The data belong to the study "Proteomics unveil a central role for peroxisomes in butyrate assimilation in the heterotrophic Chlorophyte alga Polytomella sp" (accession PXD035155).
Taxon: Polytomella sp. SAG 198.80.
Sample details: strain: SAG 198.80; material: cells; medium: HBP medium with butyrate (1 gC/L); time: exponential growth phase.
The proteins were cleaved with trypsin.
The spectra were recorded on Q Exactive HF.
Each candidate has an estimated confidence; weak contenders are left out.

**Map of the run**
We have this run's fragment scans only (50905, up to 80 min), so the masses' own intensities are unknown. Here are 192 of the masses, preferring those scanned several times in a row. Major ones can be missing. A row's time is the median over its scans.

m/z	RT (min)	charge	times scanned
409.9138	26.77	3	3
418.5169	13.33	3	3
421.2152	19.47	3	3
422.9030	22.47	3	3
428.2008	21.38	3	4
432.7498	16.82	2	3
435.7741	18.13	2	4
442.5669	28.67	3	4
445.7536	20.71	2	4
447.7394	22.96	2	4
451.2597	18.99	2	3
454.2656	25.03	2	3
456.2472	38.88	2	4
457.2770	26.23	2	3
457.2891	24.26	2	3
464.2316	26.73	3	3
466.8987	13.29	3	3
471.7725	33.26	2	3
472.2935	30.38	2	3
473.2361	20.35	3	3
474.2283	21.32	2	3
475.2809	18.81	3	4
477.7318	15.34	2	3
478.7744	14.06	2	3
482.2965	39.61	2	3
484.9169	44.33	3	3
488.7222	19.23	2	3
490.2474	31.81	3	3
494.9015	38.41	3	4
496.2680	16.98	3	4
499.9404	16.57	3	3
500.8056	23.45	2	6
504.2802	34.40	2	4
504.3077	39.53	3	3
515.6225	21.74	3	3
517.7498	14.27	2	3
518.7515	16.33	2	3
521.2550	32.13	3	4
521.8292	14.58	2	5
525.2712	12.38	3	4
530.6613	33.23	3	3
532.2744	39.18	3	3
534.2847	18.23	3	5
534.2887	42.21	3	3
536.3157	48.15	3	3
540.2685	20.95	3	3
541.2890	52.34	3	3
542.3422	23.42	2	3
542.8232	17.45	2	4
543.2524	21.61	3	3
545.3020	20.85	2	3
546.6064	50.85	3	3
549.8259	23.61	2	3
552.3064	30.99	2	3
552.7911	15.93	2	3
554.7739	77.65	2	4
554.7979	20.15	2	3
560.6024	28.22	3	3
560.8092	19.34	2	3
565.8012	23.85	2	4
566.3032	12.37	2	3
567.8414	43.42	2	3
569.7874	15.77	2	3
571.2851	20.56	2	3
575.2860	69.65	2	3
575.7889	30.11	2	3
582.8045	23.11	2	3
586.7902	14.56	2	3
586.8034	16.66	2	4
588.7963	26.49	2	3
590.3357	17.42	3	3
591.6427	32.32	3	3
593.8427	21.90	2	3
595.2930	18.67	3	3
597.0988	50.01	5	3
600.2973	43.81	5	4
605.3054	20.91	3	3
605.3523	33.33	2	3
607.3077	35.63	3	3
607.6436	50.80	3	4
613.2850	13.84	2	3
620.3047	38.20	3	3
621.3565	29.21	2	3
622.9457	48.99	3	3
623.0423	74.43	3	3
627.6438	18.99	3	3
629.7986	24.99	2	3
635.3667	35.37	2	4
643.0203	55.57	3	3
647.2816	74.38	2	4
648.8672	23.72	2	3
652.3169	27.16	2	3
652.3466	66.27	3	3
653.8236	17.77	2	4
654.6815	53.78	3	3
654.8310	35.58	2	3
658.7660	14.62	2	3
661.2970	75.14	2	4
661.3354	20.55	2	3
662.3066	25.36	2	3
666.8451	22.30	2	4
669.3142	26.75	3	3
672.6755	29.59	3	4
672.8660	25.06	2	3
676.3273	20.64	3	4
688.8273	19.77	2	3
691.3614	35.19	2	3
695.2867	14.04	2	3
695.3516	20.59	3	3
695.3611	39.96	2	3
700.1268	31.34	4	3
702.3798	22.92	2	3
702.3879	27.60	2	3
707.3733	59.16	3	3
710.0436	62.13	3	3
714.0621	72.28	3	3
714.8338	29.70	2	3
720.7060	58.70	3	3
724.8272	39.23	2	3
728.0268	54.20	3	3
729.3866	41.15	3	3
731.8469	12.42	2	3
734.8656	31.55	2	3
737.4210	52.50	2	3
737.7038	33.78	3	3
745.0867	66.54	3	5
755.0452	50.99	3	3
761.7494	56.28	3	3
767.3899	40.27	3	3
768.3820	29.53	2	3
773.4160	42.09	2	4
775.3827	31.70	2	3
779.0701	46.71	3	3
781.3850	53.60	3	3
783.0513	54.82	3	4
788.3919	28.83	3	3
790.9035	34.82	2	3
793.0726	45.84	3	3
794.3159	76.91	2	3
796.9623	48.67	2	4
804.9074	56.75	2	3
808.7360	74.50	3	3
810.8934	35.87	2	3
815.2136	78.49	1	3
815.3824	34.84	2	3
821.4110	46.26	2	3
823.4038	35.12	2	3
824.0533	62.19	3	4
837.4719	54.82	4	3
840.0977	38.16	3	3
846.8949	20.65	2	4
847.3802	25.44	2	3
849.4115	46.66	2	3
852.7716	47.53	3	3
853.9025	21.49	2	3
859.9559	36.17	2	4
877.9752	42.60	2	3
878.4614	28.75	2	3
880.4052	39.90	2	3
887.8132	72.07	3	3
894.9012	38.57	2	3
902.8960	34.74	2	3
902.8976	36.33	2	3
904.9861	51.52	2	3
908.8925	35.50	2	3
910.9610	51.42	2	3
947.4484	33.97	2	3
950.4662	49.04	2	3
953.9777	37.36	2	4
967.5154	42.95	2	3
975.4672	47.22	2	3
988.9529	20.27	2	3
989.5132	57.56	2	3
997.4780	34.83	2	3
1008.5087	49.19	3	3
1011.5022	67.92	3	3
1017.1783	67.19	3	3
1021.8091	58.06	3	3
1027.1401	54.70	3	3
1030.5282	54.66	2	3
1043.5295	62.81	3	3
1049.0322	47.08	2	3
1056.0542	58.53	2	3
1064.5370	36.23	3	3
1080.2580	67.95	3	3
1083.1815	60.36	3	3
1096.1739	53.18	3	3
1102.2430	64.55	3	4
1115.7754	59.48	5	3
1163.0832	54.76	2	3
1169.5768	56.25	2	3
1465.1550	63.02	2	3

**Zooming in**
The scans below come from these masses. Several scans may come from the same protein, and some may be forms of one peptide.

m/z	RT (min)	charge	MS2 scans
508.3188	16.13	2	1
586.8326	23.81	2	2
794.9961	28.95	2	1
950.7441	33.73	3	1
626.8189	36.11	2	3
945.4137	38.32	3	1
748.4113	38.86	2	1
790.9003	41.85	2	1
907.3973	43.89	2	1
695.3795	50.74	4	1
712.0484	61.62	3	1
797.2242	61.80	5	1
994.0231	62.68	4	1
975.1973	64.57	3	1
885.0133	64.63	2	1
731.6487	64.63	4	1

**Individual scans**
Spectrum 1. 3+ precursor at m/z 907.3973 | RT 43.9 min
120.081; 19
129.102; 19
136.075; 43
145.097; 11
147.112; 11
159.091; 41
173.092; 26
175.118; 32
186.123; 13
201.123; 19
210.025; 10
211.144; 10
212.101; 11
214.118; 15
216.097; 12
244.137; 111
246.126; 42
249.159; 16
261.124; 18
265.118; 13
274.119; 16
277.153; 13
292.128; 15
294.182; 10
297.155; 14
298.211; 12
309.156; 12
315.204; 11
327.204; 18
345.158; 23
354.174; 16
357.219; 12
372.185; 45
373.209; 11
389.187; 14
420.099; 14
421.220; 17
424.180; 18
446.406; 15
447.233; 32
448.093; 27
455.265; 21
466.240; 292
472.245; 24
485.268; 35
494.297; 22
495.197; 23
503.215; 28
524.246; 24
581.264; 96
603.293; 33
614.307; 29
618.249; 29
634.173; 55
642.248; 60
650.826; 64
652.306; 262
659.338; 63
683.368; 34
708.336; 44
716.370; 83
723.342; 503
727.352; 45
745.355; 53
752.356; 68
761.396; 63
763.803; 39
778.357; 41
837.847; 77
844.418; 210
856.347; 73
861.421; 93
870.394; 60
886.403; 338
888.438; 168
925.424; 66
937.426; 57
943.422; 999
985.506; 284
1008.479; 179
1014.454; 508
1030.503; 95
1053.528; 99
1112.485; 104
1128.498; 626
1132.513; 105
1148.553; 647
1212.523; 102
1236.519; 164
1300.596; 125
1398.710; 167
Top hit: KELEMVWC[Carbamidomethyl]C[Carbamidomethyl]NELNAGYAADGYAR
Match probability: 0.90
Protein: pyruvate decarboxylase (PPAR00522_LOCUS19080, A0A7S0VED7, Polytomella parva)
Explained peaks:
175.118  y1
466.240  y4
581.264  y5
652.306  y6
723.342  y7
886.403  y8
943.422  y9
1014.454  y10
1128.498  y11
1236.519  b9
925.424  y9-H2O
292.128  int AGY
503.215  int ELEM
136.075  imm(Y)
159.091  imm(W)

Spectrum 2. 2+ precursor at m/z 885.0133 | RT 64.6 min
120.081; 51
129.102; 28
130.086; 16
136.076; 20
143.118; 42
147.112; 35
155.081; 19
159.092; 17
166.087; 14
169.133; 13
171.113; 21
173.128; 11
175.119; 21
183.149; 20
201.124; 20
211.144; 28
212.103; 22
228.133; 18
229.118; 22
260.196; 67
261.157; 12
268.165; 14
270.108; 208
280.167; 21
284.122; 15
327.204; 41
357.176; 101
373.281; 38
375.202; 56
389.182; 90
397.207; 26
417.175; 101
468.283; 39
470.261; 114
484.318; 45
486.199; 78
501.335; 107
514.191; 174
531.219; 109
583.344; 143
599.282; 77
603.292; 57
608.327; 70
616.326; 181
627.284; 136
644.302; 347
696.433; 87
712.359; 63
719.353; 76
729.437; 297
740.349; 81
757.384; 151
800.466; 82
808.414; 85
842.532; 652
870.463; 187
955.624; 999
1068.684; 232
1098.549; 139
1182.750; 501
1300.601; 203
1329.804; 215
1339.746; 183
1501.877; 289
Top hit: AVPGDFNLLLLDQLIK
Match probability: 0.99
Protein: pyruvate decarboxylase (PPAR00522_LOCUS19080, A0A7S0VED7, Polytomella parva)
Explained peaks:
147.112  y1
260.196  y2
373.281  y3
501.335  y4
729.437  y6
842.532  y7
955.624  y8
1068.684  y9
1182.750  y10
1329.804  y11
1501.877  y13
171.113  b2
268.165  b3
129.102  y1-H2O
130.086  y1-NH3
484.318  y4-NH3
143.118  a2
155.081  int PG
201.124  int LD-CO
228.133  int NL
229.118  int LD
270.108  int PGD
357.176  int LDQ
375.202  int FNL
417.175  int PGDF
470.261  int LLDQ
531.219  int PGDFN
644.302  int PGDFNL
120.081  imm(F)

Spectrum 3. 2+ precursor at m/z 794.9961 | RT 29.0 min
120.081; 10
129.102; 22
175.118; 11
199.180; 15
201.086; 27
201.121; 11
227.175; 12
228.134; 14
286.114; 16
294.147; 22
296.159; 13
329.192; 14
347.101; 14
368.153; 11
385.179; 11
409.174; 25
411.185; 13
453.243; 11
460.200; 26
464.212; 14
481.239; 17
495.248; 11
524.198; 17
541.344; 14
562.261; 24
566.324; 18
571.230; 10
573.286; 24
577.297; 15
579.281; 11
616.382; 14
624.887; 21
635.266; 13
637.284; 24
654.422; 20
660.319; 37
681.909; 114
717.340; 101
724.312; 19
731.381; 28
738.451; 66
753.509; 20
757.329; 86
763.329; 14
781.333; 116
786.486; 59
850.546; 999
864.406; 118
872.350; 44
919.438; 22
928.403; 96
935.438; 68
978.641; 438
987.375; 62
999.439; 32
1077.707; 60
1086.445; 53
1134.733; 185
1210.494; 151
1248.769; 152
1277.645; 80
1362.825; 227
Top hit: ILNNGVKPVLLVGPR
Match probability: 0.99
Protein: pyruvate decarboxylase (PPAR00522_LOCUS19080, A0A7S0VED7, Polytomella parva)
Explained peaks:
175.118  y1
329.192  y3
541.344  y5
654.422  y6
850.546  y8
978.641  y9
1077.707  y10
1134.733  y11
1248.769  y12
624.887  y12++
1362.825  y13
681.909  y13++
738.451  y14++
227.175  b2
616.382  y12-NH3++
495.248  b5-NH3
199.180  a2
786.486  precursor-NH3++
228.134  int LN
286.114  int NNG
385.179  int NNGV

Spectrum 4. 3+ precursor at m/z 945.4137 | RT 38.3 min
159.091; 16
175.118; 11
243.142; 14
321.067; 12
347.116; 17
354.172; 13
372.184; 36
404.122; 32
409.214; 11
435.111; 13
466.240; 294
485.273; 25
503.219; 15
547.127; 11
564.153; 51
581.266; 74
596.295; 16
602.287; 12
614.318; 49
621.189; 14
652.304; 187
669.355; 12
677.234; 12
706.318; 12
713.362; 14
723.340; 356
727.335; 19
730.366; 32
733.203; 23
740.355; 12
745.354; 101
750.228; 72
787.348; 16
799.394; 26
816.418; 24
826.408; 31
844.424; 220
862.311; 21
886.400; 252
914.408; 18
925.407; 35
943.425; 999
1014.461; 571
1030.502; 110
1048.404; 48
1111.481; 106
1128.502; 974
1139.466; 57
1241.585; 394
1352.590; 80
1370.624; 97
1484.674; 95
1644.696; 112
Against scan 1, the neutral mass is about 114.05 Da heavier. Shared peaks include scan 1's y4, y5, y6, y7, y8, y9, y10 and y11.
Top hit: NKELEMVWC[Carbamidomethyl]C[Carbamidomethyl]NELNAGYAADGYAR
Match probability: 0.99
Protein: pyruvate decarboxylase (PPAR00522_LOCUS19080, A0A7S0VED7, Polytomella parva)
Explained peaks:
175.118  y1
409.214  y3
466.240  y4
581.266  y5
652.304  y6
723.340  y7
886.400  y8
943.425  y9
1014.461  y10
1128.502  y11
1241.585  y12
1370.624  y13
1484.674  y14
1644.696  y15
243.142  b2
372.184  b3
485.273  b4
614.318  b5
745.354  b6
844.424  b7
1030.502  b8
706.318  y7-NH3
925.407  y9-H2O
1111.481  y11-NH3
354.172  b3-H2O
596.295  b5-H2O
727.335  b6-H2O
826.408  b7-H2O
321.067  int C[Carbamidomethyl]C[Carbamidomethyl]
347.116  int WC[Carbamidomethyl]
404.122  int C[Carbamidomethyl]NE
435.111  int C[Carbamidomethyl]C[Carbamidomethyl]N
503.219  int ELEM
564.153  int C[Carbamidomethyl]C[Carbamidomethyl]NE
621.189  int WC[Carbamidomethyl]C[Carbamidomethyl]N
159.091  imm(W)

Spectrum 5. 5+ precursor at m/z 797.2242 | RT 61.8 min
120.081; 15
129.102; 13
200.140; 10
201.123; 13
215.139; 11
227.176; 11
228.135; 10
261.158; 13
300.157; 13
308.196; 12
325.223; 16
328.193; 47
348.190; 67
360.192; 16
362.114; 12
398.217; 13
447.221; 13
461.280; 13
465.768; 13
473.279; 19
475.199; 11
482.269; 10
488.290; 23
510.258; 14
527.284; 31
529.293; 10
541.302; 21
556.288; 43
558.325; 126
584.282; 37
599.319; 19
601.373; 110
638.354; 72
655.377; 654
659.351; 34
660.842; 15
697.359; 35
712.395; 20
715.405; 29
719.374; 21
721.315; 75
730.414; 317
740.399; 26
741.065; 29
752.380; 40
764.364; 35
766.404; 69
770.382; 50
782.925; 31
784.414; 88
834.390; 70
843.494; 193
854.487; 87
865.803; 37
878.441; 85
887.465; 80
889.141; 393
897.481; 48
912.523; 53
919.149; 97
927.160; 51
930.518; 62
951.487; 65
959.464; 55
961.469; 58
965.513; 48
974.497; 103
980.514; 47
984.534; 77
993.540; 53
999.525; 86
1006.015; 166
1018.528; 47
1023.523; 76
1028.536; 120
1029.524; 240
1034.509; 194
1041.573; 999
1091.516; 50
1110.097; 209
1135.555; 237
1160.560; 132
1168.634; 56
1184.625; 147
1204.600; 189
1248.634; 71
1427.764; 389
Top hit: KPVYIEISC[Carbamidomethyl]NIADLFHPSFVRPAVPFSIEPPLSNK
Match probability: 0.99
Protein: pyruvate decarboxylase (PPAR00522_LOCUS19080, A0A7S0VED7, Polytomella parva)
Explained peaks:
261.158  y2
348.190  y3
461.280  y4
558.325  y5
655.377  y6
328.193  y6++
784.414  y7
984.534  y9
1041.573  y19++
1110.097  y20++
740.399  y20+++
889.141  y24+++
325.223  b3
488.290  b4
601.373  b5
730.414  b6
843.494  b7
930.518  b8
465.768  b8++
1204.600  b10
659.351  b11++
752.380  b13++
999.525  b17++
129.102  y1-H2O
541.302  y5-NH3
638.354  y6-NH3
766.404  y7-H2O
308.196  b3-NH3
712.395  b6-H2O
912.523  b8-H2O
1034.509  b18-NH3++
200.140  int NI-CO
201.123  int IS
228.135  int NI
300.157  int IAD
360.192  int PVY
362.114  int SC[Carbamidomethyl]N
398.217  int LFH
447.221  int ADLF
473.279  int PVYI
475.199  int ISC[Carbamidomethyl]N
599.319  int PAVPFS
715.405  int PVYIEI
120.081  imm(F)

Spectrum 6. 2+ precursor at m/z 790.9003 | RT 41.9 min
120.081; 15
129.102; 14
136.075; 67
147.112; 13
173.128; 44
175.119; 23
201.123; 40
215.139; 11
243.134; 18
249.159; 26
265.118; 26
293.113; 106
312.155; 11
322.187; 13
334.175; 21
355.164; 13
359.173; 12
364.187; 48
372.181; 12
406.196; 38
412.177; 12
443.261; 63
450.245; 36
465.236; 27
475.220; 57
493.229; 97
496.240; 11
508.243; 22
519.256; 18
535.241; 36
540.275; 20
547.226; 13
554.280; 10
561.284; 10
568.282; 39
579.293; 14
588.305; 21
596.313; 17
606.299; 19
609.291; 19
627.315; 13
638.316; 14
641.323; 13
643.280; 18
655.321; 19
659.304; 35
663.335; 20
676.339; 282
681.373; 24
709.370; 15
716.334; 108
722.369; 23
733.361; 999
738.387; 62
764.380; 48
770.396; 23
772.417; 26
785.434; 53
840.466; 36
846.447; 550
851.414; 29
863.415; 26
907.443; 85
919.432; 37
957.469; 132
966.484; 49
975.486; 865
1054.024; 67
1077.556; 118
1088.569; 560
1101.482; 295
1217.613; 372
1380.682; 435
Top hit: SIYEIEIGPEQFR
Match probability: 0.99
Protein: Uncharacterized protein (PPAR00522_LOCUS17178, A0A7S0VKD5, Polytomella parva)
Explained peaks:
175.119  y1
322.187  y2
450.245  y3
579.293  y4
676.339  y5
733.361  y6
846.447  y7
975.486  y8
1088.569  y9
1217.613  y10
1380.682  y11
201.123  b2
364.187  b3
493.229  b4
716.334  y6-NH3
957.469  y8-H2O
738.387  y12-H2O++
475.220  b4-H2O
588.305  b5-H2O
173.128  a2
465.236  a4
215.139  int EI-CO
243.134  int EI
265.118  int YE-CO
293.113  int YE
406.196  int IYE
535.241  int YEIE
120.081  imm(F)
136.075  imm(Y)

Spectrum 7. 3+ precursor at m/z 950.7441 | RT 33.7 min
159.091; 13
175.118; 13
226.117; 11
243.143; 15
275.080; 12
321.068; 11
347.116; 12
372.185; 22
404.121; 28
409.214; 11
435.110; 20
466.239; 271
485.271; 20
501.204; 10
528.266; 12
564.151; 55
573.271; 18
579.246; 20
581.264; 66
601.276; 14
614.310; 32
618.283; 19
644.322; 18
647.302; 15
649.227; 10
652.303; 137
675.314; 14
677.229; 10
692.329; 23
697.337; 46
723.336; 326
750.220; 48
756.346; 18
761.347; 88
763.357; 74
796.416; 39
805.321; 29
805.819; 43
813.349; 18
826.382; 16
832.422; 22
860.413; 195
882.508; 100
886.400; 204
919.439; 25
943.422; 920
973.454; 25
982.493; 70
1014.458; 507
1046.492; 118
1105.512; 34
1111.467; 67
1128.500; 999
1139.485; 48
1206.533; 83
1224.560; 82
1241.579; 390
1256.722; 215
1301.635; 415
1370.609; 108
Relative to scan 4, the neutral mass is about 15.99 Da heavier. Shared peaks include scan 4's y5, y6, y7, y8, y9, y10, y11 and y12. Moved by the same mass: that scan's b6 to 761.347, b7 to 860.413, b8 to 1046.492.
Top hit: NKELEM[Oxidation]VWC[Carbamidomethyl]C[Carbamidomethyl]NELNAGYAADGYAR
Match probability: 0.99
Protein: pyruvate decarboxylase (PPAR00522_LOCUS19080, A0A7S0VED7, Polytomella parva)
Explained peaks:
175.118  y1
409.214  y3
466.239  y4
581.264  y5
652.303  y6
723.336  y7
886.400  y8
943.422  y9
1014.458  y10
1128.500  y11
1241.579  y12
243.143  b2
372.185  b3
485.271  b4
614.310  b5
761.347  b6
860.413  b7
1046.492  b8
805.321  b12++
1111.467  y11-NH3
1224.560  y12-NH3
226.117  b2-NH3
796.416  b7-CH4SO
982.493  b8-CH4SO
832.422  a7
275.080  int C[Carbamidomethyl]N
321.068  int C[Carbamidomethyl]C[Carbamidomethyl]
347.116  int WC[Carbamidomethyl]
404.121  int C[Carbamidomethyl]NE
435.110  int C[Carbamidomethyl]C[Carbamidomethyl]N
564.151  int C[Carbamidomethyl]C[Carbamidomethyl]NE
159.091  imm(W)
805.819  b12++ iso1

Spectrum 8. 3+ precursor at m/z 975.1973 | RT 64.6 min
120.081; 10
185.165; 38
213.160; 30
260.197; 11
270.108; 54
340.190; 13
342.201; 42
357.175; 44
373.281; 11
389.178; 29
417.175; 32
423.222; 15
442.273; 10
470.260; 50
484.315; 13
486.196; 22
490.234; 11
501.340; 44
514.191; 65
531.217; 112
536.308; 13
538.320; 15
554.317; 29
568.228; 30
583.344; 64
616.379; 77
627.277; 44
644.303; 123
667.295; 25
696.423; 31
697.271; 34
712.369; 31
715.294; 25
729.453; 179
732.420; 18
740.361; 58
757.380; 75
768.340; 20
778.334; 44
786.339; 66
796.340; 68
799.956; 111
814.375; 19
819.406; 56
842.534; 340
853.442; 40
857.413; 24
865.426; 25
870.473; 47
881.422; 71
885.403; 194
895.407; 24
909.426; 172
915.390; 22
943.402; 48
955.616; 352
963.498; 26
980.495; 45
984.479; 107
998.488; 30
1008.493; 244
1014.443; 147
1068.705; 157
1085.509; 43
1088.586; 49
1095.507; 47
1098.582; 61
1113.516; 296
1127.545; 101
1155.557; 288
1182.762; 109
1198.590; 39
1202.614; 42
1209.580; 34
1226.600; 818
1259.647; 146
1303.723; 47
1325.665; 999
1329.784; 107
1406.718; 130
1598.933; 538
Relative to scan 2, this peptide measures about 1154.56 Da heavier. Recurring here: scan 2's y2, y3, y4, y6, y7, y8 and y9. Moved by the same mass: that scan's b2 to 1325.665 (b12 here).
Top hit: LVEVGC[Carbamidomethyl]NHVFAVPGDFNLLLLDQLIK
Match probability: 0.99
Protein: pyruvate decarboxylase (PPAR00522_LOCUS19080, A0A7S0VED7, Polytomella parva)
Explained peaks:
260.197  y2
373.281  y3
501.340  y4
729.453  y6
842.534  y7
955.616  y8
1068.705  y9
1598.933  y14
799.956  y14++
213.160  b2
342.201  b3
909.426  b8
1008.493  b9
1155.557  b10
1226.600  b11
1325.665  b12
484.315  y4-NH3
1209.580  b11-NH3
185.165  a2
980.495  a9
270.108  int PGD
357.175  int LDQ
417.175  int PGDF
470.260  int LLDQ
531.217  int PGDFN
644.303  int PGDFNL
120.081  imm(F)

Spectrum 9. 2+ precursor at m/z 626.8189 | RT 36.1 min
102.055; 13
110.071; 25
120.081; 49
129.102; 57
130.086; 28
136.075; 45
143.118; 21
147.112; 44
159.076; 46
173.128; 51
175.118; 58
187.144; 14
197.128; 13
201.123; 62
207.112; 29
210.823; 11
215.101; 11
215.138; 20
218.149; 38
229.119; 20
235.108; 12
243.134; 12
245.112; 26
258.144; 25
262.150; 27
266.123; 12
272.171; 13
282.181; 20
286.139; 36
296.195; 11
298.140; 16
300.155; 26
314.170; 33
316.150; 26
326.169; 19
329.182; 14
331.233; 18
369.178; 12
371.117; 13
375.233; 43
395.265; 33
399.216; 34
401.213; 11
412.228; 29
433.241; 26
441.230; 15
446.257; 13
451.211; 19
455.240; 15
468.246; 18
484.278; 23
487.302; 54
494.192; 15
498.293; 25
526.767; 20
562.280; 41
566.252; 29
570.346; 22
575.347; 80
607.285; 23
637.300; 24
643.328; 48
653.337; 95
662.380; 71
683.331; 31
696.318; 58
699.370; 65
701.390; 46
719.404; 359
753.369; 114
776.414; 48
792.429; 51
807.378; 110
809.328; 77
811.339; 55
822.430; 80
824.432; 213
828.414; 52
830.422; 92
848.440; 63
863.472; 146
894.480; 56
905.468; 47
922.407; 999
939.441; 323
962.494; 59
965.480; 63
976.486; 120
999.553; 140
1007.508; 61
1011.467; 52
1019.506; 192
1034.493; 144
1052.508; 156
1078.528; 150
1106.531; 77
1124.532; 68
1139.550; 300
Top hit: LSLDAAVDDIAK, carrying a sodium ion in place of a proton (+21.982 Da) at an undetermined site
Match probability: 0.90
Protein: pyruvate decarboxylase (PPAR00522_LOCUS19080, A0A7S0VED7, Polytomella parva)
Explained peaks:
147.112  y1
218.149  y2
331.233  y3
446.257  y4
753.369  y7
939.441  y9
1052.508  y10
526.767  y10++
1139.550  y11
201.123  b2
807.378  b8
922.407  b9
1106.531  b11
129.102  y1-H2O
130.086  y1-NH3
1034.493  y10-H2O
296.195  b3-H2O
173.128  a2
1078.528  a11
298.140  int SLD-H2O
300.155  int LDA
316.150  int SLD

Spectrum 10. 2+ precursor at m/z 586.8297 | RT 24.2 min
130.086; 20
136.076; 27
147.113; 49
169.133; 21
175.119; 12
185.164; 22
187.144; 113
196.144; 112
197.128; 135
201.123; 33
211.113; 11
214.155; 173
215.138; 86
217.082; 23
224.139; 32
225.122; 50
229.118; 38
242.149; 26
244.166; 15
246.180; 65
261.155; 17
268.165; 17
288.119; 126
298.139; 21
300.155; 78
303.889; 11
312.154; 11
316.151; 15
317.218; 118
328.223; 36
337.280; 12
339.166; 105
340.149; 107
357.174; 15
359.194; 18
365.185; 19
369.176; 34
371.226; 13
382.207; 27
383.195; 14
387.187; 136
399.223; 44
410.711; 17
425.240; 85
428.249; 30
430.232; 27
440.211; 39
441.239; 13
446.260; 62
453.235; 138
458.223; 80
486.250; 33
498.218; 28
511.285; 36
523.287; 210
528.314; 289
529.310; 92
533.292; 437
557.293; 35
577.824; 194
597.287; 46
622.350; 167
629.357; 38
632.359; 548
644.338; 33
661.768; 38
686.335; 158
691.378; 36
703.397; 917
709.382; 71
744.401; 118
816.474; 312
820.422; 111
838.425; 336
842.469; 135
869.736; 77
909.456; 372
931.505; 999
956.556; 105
Top hit: QIDLAVSEAVK
Match probability: 0.99
Protein: pyruvate decarboxylase (PPAR00522_LOCUS19080, A0A7S0VED7, Polytomella parva)
Explained peaks:
147.113  y1
246.180  y2
317.218  y3
446.260  y4
533.292  y5
632.359  y6
703.397  y7
816.474  y8
931.505  y9
242.149  b2
357.174  b3
130.086  y1-NH3
428.249  y4-H2O
224.139  b2-H2O
225.122  b2-NH3
339.166  b3-H2O
340.149  b3-NH3
453.235  b4-NH3
523.287  b5-H2O
622.350  b6-H2O
709.382  b7-H2O
838.425  b8-H2O
909.456  b9-H2O
214.155  a2
577.824  precursor-H2O++
201.123  int ID-CO
217.082  int SE
229.118  int ID
288.119  int SEA
298.139  int VSE-H2O
300.155  int DLA
316.151  int VSE
371.226  int LAVS
387.187  int AVSE
399.223  int DLAV

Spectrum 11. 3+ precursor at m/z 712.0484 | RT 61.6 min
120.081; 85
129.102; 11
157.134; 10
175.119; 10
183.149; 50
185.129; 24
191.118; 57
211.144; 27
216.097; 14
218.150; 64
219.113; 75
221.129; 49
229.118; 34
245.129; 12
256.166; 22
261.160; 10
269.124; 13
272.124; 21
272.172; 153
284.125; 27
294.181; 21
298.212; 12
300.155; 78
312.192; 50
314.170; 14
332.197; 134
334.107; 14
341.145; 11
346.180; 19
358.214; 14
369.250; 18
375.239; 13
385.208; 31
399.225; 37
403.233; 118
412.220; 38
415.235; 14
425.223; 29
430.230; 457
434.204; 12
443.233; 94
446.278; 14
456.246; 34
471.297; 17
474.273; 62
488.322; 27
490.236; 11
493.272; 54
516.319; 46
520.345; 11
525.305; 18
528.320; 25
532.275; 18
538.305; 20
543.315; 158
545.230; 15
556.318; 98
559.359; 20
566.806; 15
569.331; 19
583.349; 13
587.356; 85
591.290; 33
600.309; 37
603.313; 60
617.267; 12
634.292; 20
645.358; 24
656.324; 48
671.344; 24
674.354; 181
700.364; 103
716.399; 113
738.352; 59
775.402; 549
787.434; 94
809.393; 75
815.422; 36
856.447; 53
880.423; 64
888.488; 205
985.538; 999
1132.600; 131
Top hit: AFLALAEASQFPITMLPDAK
Match probability: 0.99
Protein: pyruvate decarboxylase (PPAR00522_LOCUS19080, A0A7S0VED7, Polytomella parva)
Explained peaks:
218.150  y2
430.230  y4
543.315  y5
674.354  y6
775.402  y7
888.488  y8
985.538  y9
493.272  y9++
1132.600  y10
566.806  y10++
219.113  b2
332.197  b3
403.233  b4
516.319  b5
587.356  b6
716.399  b7
787.434  b8
129.102  y1-H2O
412.220  y4-H2O
525.305  y5-H2O
191.118  a2
375.239  a4
488.322  a5
559.359  a6
157.134  int LA-CO
183.149  int PI-CO
185.129  int LA
211.144  int PI
216.097  int SQ
245.129  int FP
256.166  int ALA
261.160  int FL
272.124  int AEA
284.125  int PDA
294.181  int PIT-H2O
298.212  int LAL
312.192  int PIT
314.170  int LAE
346.180  int ITM
358.214  int FPI
369.250  int LALA
385.208  int ALAE
434.204  int ASQF
443.233  int PITM
556.318  int PITML
120.081  imm(F)
Probably co-isolated: DLAVIAINSADTAAAFGFDPR (3+, m/z 712.36): y1 175.119, b2 229.118, y2 272.172, b3 300.155, b4 399.225, b6 583.349, y5 591.290, y6 738.352, y7 809.393

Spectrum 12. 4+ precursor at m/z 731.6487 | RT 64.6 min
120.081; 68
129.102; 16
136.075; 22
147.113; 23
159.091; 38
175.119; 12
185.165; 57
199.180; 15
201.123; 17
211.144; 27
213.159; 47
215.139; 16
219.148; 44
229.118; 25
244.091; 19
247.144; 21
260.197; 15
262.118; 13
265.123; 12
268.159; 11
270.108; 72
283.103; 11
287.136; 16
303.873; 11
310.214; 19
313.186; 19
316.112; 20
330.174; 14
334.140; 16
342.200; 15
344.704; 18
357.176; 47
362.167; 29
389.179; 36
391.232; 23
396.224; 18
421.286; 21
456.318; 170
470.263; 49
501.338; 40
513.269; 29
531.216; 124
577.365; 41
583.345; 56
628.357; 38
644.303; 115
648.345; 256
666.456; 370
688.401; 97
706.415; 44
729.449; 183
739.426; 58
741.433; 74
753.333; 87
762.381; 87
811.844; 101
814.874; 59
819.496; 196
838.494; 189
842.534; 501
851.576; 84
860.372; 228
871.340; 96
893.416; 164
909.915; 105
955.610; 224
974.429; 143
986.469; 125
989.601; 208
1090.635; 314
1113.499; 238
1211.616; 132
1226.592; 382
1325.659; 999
Same neutral mass as scan 8, at another charge and at about the same time. The peaks in common include scan 8's b3, b11, b12, y2, y4, y6, y7 and y8.
Top hit: LVEVGC[Carbamidomethyl]NHVFAVPGDFNLLLLDQLIK
Match probability: 0.90
Protein: pyruvate decarboxylase (PPAR00522_LOCUS19080, A0A7S0VED7, Polytomella parva)
Explained peaks:
147.113  y1
260.197  y2
501.338  y4
729.449  y6
842.534  y7
955.610  y8
213.159  b2
342.200  b3
1226.592  b11
1325.659  b12
129.102  y1-H2O
185.165  a2
270.108  int PGD
357.176  int LDQ
470.263  int LLDQ
531.216  int PGDFN
644.303  int PGDFNL
120.081  imm(F)

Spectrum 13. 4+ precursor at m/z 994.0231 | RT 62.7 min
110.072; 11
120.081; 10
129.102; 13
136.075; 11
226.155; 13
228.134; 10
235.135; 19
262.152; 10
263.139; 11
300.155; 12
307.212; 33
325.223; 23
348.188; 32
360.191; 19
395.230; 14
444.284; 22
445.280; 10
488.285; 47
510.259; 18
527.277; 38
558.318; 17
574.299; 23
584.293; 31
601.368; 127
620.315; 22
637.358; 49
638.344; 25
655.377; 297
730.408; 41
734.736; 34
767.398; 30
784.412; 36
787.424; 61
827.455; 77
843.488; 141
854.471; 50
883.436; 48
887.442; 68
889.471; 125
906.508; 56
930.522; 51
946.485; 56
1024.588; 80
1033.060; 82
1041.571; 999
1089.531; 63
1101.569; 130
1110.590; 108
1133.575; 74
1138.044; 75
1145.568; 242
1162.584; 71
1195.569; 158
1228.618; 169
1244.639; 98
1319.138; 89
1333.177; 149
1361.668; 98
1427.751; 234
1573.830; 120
Top hit: KPVYIEISC[Trioxidation]NIADLFHPSFVRPAVPFSIEPPLSNK
Match probability: 0.35
Protein: pyruvate decarboxylase (PPAR00522_LOCUS19080, A0A7S0VED7, Polytomella parva), if the peptide is right
Explained peaks:
348.188  y3
558.318  y5
655.377  y6
784.412  y7
1041.571  y19++
1162.584  y31+++
226.155  b2
325.223  b3
488.285  b4
601.368  b5
730.408  b6
843.488  b7
930.522  b8
1195.569  b10
946.485  b16++
129.102  y1-H2O
637.358  y6-H2O
638.344  y6-NH3
767.398  y7-NH3
1033.060  y19-NH3++
1101.569  y20-NH3++
307.212  b3-H2O
1361.668  b12-H2O
228.134  int NI
263.139  int VY
300.155  int IAD
360.191  int PVY
395.230  int PPLS
110.072  imm(H)
120.081  imm(F)
136.075  imm(Y)

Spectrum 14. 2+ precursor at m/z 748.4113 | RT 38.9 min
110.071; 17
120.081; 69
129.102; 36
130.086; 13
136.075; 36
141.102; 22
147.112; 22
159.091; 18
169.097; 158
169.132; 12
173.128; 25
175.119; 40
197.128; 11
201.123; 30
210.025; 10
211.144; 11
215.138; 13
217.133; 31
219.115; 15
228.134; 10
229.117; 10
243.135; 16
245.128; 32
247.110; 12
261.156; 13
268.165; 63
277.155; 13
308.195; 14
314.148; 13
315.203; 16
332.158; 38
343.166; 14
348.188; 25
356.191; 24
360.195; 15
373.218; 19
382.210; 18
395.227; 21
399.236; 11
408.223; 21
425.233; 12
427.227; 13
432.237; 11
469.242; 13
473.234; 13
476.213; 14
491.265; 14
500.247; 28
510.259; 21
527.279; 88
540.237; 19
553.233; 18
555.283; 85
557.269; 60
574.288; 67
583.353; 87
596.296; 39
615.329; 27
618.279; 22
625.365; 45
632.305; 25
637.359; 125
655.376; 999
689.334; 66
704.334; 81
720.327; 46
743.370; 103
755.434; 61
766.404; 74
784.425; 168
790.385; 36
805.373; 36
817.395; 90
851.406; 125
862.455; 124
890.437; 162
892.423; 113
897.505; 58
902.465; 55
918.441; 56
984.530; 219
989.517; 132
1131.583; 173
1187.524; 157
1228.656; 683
Relative to scan 5, this peptide measures about 2486.28 Da lighter. The peaks in common include scan 5's y2, y3, y6, y7 and y9.
Top hit: PAVPFSIEPPLSNK
Match probability: 0.99
Protein: pyruvate decarboxylase (PPAR00522_LOCUS19080, A0A7S0VED7, Polytomella parva)
Explained peaks:
147.112  y1
261.156  y2
348.188  y3
655.376  y6
784.425  y7
897.505  y8
984.530  y9
1228.656  y11
169.097  b2
268.165  b3
129.102  y1-H2O
130.086  y1-NH3
766.404  y7-H2O
141.102  a2
169.132  int VP-CO
173.128  int SI-CO
197.128  int VP
201.123  int SI
211.144  int PL
215.138  int IE-CO
217.133  int PF-CO
243.135  int IE
245.128  int PF
308.195  int PPL
314.148  int PFS-H2O
332.158  int PFS
395.227  int PPLS
574.288  int PFSIE
120.081  imm(F)

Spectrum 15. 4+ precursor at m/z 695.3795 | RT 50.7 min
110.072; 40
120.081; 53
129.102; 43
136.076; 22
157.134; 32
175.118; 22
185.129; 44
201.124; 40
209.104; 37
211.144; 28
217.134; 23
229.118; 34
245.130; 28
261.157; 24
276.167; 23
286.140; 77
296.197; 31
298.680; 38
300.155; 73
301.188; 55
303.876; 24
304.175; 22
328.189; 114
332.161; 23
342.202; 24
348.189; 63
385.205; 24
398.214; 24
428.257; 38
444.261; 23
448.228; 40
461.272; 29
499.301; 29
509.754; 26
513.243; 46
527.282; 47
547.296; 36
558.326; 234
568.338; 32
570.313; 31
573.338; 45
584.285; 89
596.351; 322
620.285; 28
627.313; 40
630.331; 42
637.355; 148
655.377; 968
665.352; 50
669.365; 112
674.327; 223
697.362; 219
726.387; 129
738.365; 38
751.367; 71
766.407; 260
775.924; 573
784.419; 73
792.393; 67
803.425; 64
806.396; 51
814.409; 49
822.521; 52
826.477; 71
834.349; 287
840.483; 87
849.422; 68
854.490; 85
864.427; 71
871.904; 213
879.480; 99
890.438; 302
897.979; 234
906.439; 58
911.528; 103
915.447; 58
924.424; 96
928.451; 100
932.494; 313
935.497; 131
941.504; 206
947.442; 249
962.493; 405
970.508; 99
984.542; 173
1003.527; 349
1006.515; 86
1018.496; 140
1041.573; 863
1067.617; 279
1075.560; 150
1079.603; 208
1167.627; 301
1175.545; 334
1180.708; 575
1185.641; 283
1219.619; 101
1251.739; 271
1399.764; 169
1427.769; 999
Compared with scan 5, this peptide measures about 1203.60 Da lighter. Recurring here: scan 5's y3, y4, y5, y6, y6++, y7, y9 and y19++.
Top hit: IADLFHPSFVRPAVPFSIEPPLSNK
Match probability: 0.99
Protein: pyruvate decarboxylase (PPAR00522_LOCUS19080, A0A7S0VED7, Polytomella parva)
Explained peaks:
261.157  y2
348.189  y3
461.272  y4
558.326  y5
655.377  y6
328.189  y6++
784.419  y7
984.542  y9
826.477  y15++
1041.573  y19++
185.129  b2
300.155  b3
697.362  b6
726.387  b13++
775.924  b14++
897.979  b16++
941.504  b17++
129.102  y1-H2O
637.355  y6-H2O
766.407  y7-H2O
879.480  y8-H2O
932.494  b17-H2O++
157.134  a2
332.161  int PSF
513.243  int DLFH
110.072  imm(H)
120.081  imm(F)

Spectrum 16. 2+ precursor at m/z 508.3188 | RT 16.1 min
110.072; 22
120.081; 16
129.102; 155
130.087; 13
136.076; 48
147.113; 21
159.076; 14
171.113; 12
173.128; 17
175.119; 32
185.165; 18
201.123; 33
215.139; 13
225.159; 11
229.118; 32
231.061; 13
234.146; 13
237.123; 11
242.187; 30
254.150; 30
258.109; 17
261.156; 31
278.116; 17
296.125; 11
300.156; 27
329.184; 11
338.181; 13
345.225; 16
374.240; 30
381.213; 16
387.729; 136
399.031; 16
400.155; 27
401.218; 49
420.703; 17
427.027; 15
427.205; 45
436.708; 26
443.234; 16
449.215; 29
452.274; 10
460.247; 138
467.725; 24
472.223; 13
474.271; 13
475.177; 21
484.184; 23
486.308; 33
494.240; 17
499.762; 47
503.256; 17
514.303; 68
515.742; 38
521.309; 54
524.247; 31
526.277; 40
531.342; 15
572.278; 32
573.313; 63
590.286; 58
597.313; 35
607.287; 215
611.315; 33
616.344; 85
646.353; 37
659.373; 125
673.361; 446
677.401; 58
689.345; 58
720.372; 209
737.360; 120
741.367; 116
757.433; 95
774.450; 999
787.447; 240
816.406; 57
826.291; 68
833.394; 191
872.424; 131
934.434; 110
Top hit: LKPGVFLNK
Match probability: 0.99
Protein: Uncharacterized protein (PPAR00522_LOCUS17178, A0A7S0VKD5, Polytomella parva)
Explained peaks:
147.113  y1
261.156  y2
374.240  y3
521.309  y4
677.401  y6
774.450  y7
387.729  y7++
242.187  b2
129.102  y1-H2O
130.087  y1-NH3
225.159  b2-NH3
254.150  int PGV
401.218  int PGVF
474.271  int VFLN
514.303  int PGVFL
120.081  imm(F)
Probably co-isolated: EPSLYTGSYVHDR (3+, m/z 508.58): y1 175.119, y3 427.205, y4 526.277, b5 590.286, y7 833.394, y8 934.434

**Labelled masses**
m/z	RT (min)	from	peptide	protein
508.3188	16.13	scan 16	LKPGVFLNK	Uncharacterized protein (A0A7S0VKD5)
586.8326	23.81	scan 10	QIDLAVSEAVK	pyruvate decarboxylase (A0A7S0VED7)
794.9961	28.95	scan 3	ILNNGVKPVLLVGPR	pyruvate decarboxylase (A0A7S0VED7)
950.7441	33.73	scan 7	NKELEM[Oxidation]VWC[Carbamidomethyl]C[Carbamidomethyl]NELNAGYAADGYAR	pyruvate decarboxylase (A0A7S0VED7)
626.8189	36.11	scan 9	LSLDAAVDDIAK plus a sodium ion in place of a proton (+21.982 Da), site not determined	pyruvate decarboxylase (A0A7S0VED7)
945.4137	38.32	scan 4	NKELEMVWC[Carbamidomethyl]C[Carbamidomethyl]NELNAGYAADGYAR	pyruvate decarboxylase (A0A7S0VED7)
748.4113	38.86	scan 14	PAVPFSIEPPLSNK	pyruvate decarboxylase (A0A7S0VED7)
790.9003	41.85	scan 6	SIYEIEIGPEQFR	Uncharacterized protein (A0A7S0VKD5)
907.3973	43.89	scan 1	KELEMVWC[Carbamidomethyl]C[Carbamidomethyl]NELNAGYAADGYAR	pyruvate decarboxylase (A0A7S0VED7)
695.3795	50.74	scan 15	IADLFHPSFVRPAVPFSIEPPLSNK	pyruvate decarboxylase (A0A7S0VED7)
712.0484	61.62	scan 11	AFLALAEASQFPITMLPDAK	pyruvate decarboxylase (A0A7S0VED7)
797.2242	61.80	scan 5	KPVYIEISC[Carbamidomethyl]NIADLFHPSFVRPAVPFSIEPPLSNK	pyruvate decarboxylase (A0A7S0VED7)
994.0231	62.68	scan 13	KPVYIEISC[Trioxidation]NIADLFHPSFVRPAVPFSIEPPLSNK (only a guess)	pyruvate decarboxylase (A0A7S0VED7), if the peptide is right
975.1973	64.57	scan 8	LVEVGC[Carbamidomethyl]NHVFAVPGDFNLLLLDQLIK	pyruvate decarboxylase (A0A7S0VED7)
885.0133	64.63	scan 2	AVPGDFNLLLLDQLIK	pyruvate decarboxylase (A0A7S0VED7)
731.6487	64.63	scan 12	LVEVGC[Carbamidomethyl]NHVFAVPGDFNLLLLDQLIK	pyruvate decarboxylase (A0A7S0VED7)

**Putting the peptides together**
- Scans 1, 2, 3, 4, 5, 7, 8, 9, 10, 11, 12, 14 and 15: 11 peptides of pyruvate decarboxylase (PPAR00522_LOCUS19080, A0A7S0VED7, Polytomella parva). These scans cover residues 14-63, 149-159, 162-223 and 232-251 of its 570 residues. Scan 13 may belong here too.
- Scans 6 and 16: 2 peptides of Uncharacterized protein (PPAR00522_LOCUS17178, A0A7S0VKD5, Polytomella parva). These scans cover residues 42-50 and 103-115 of its 164 residues.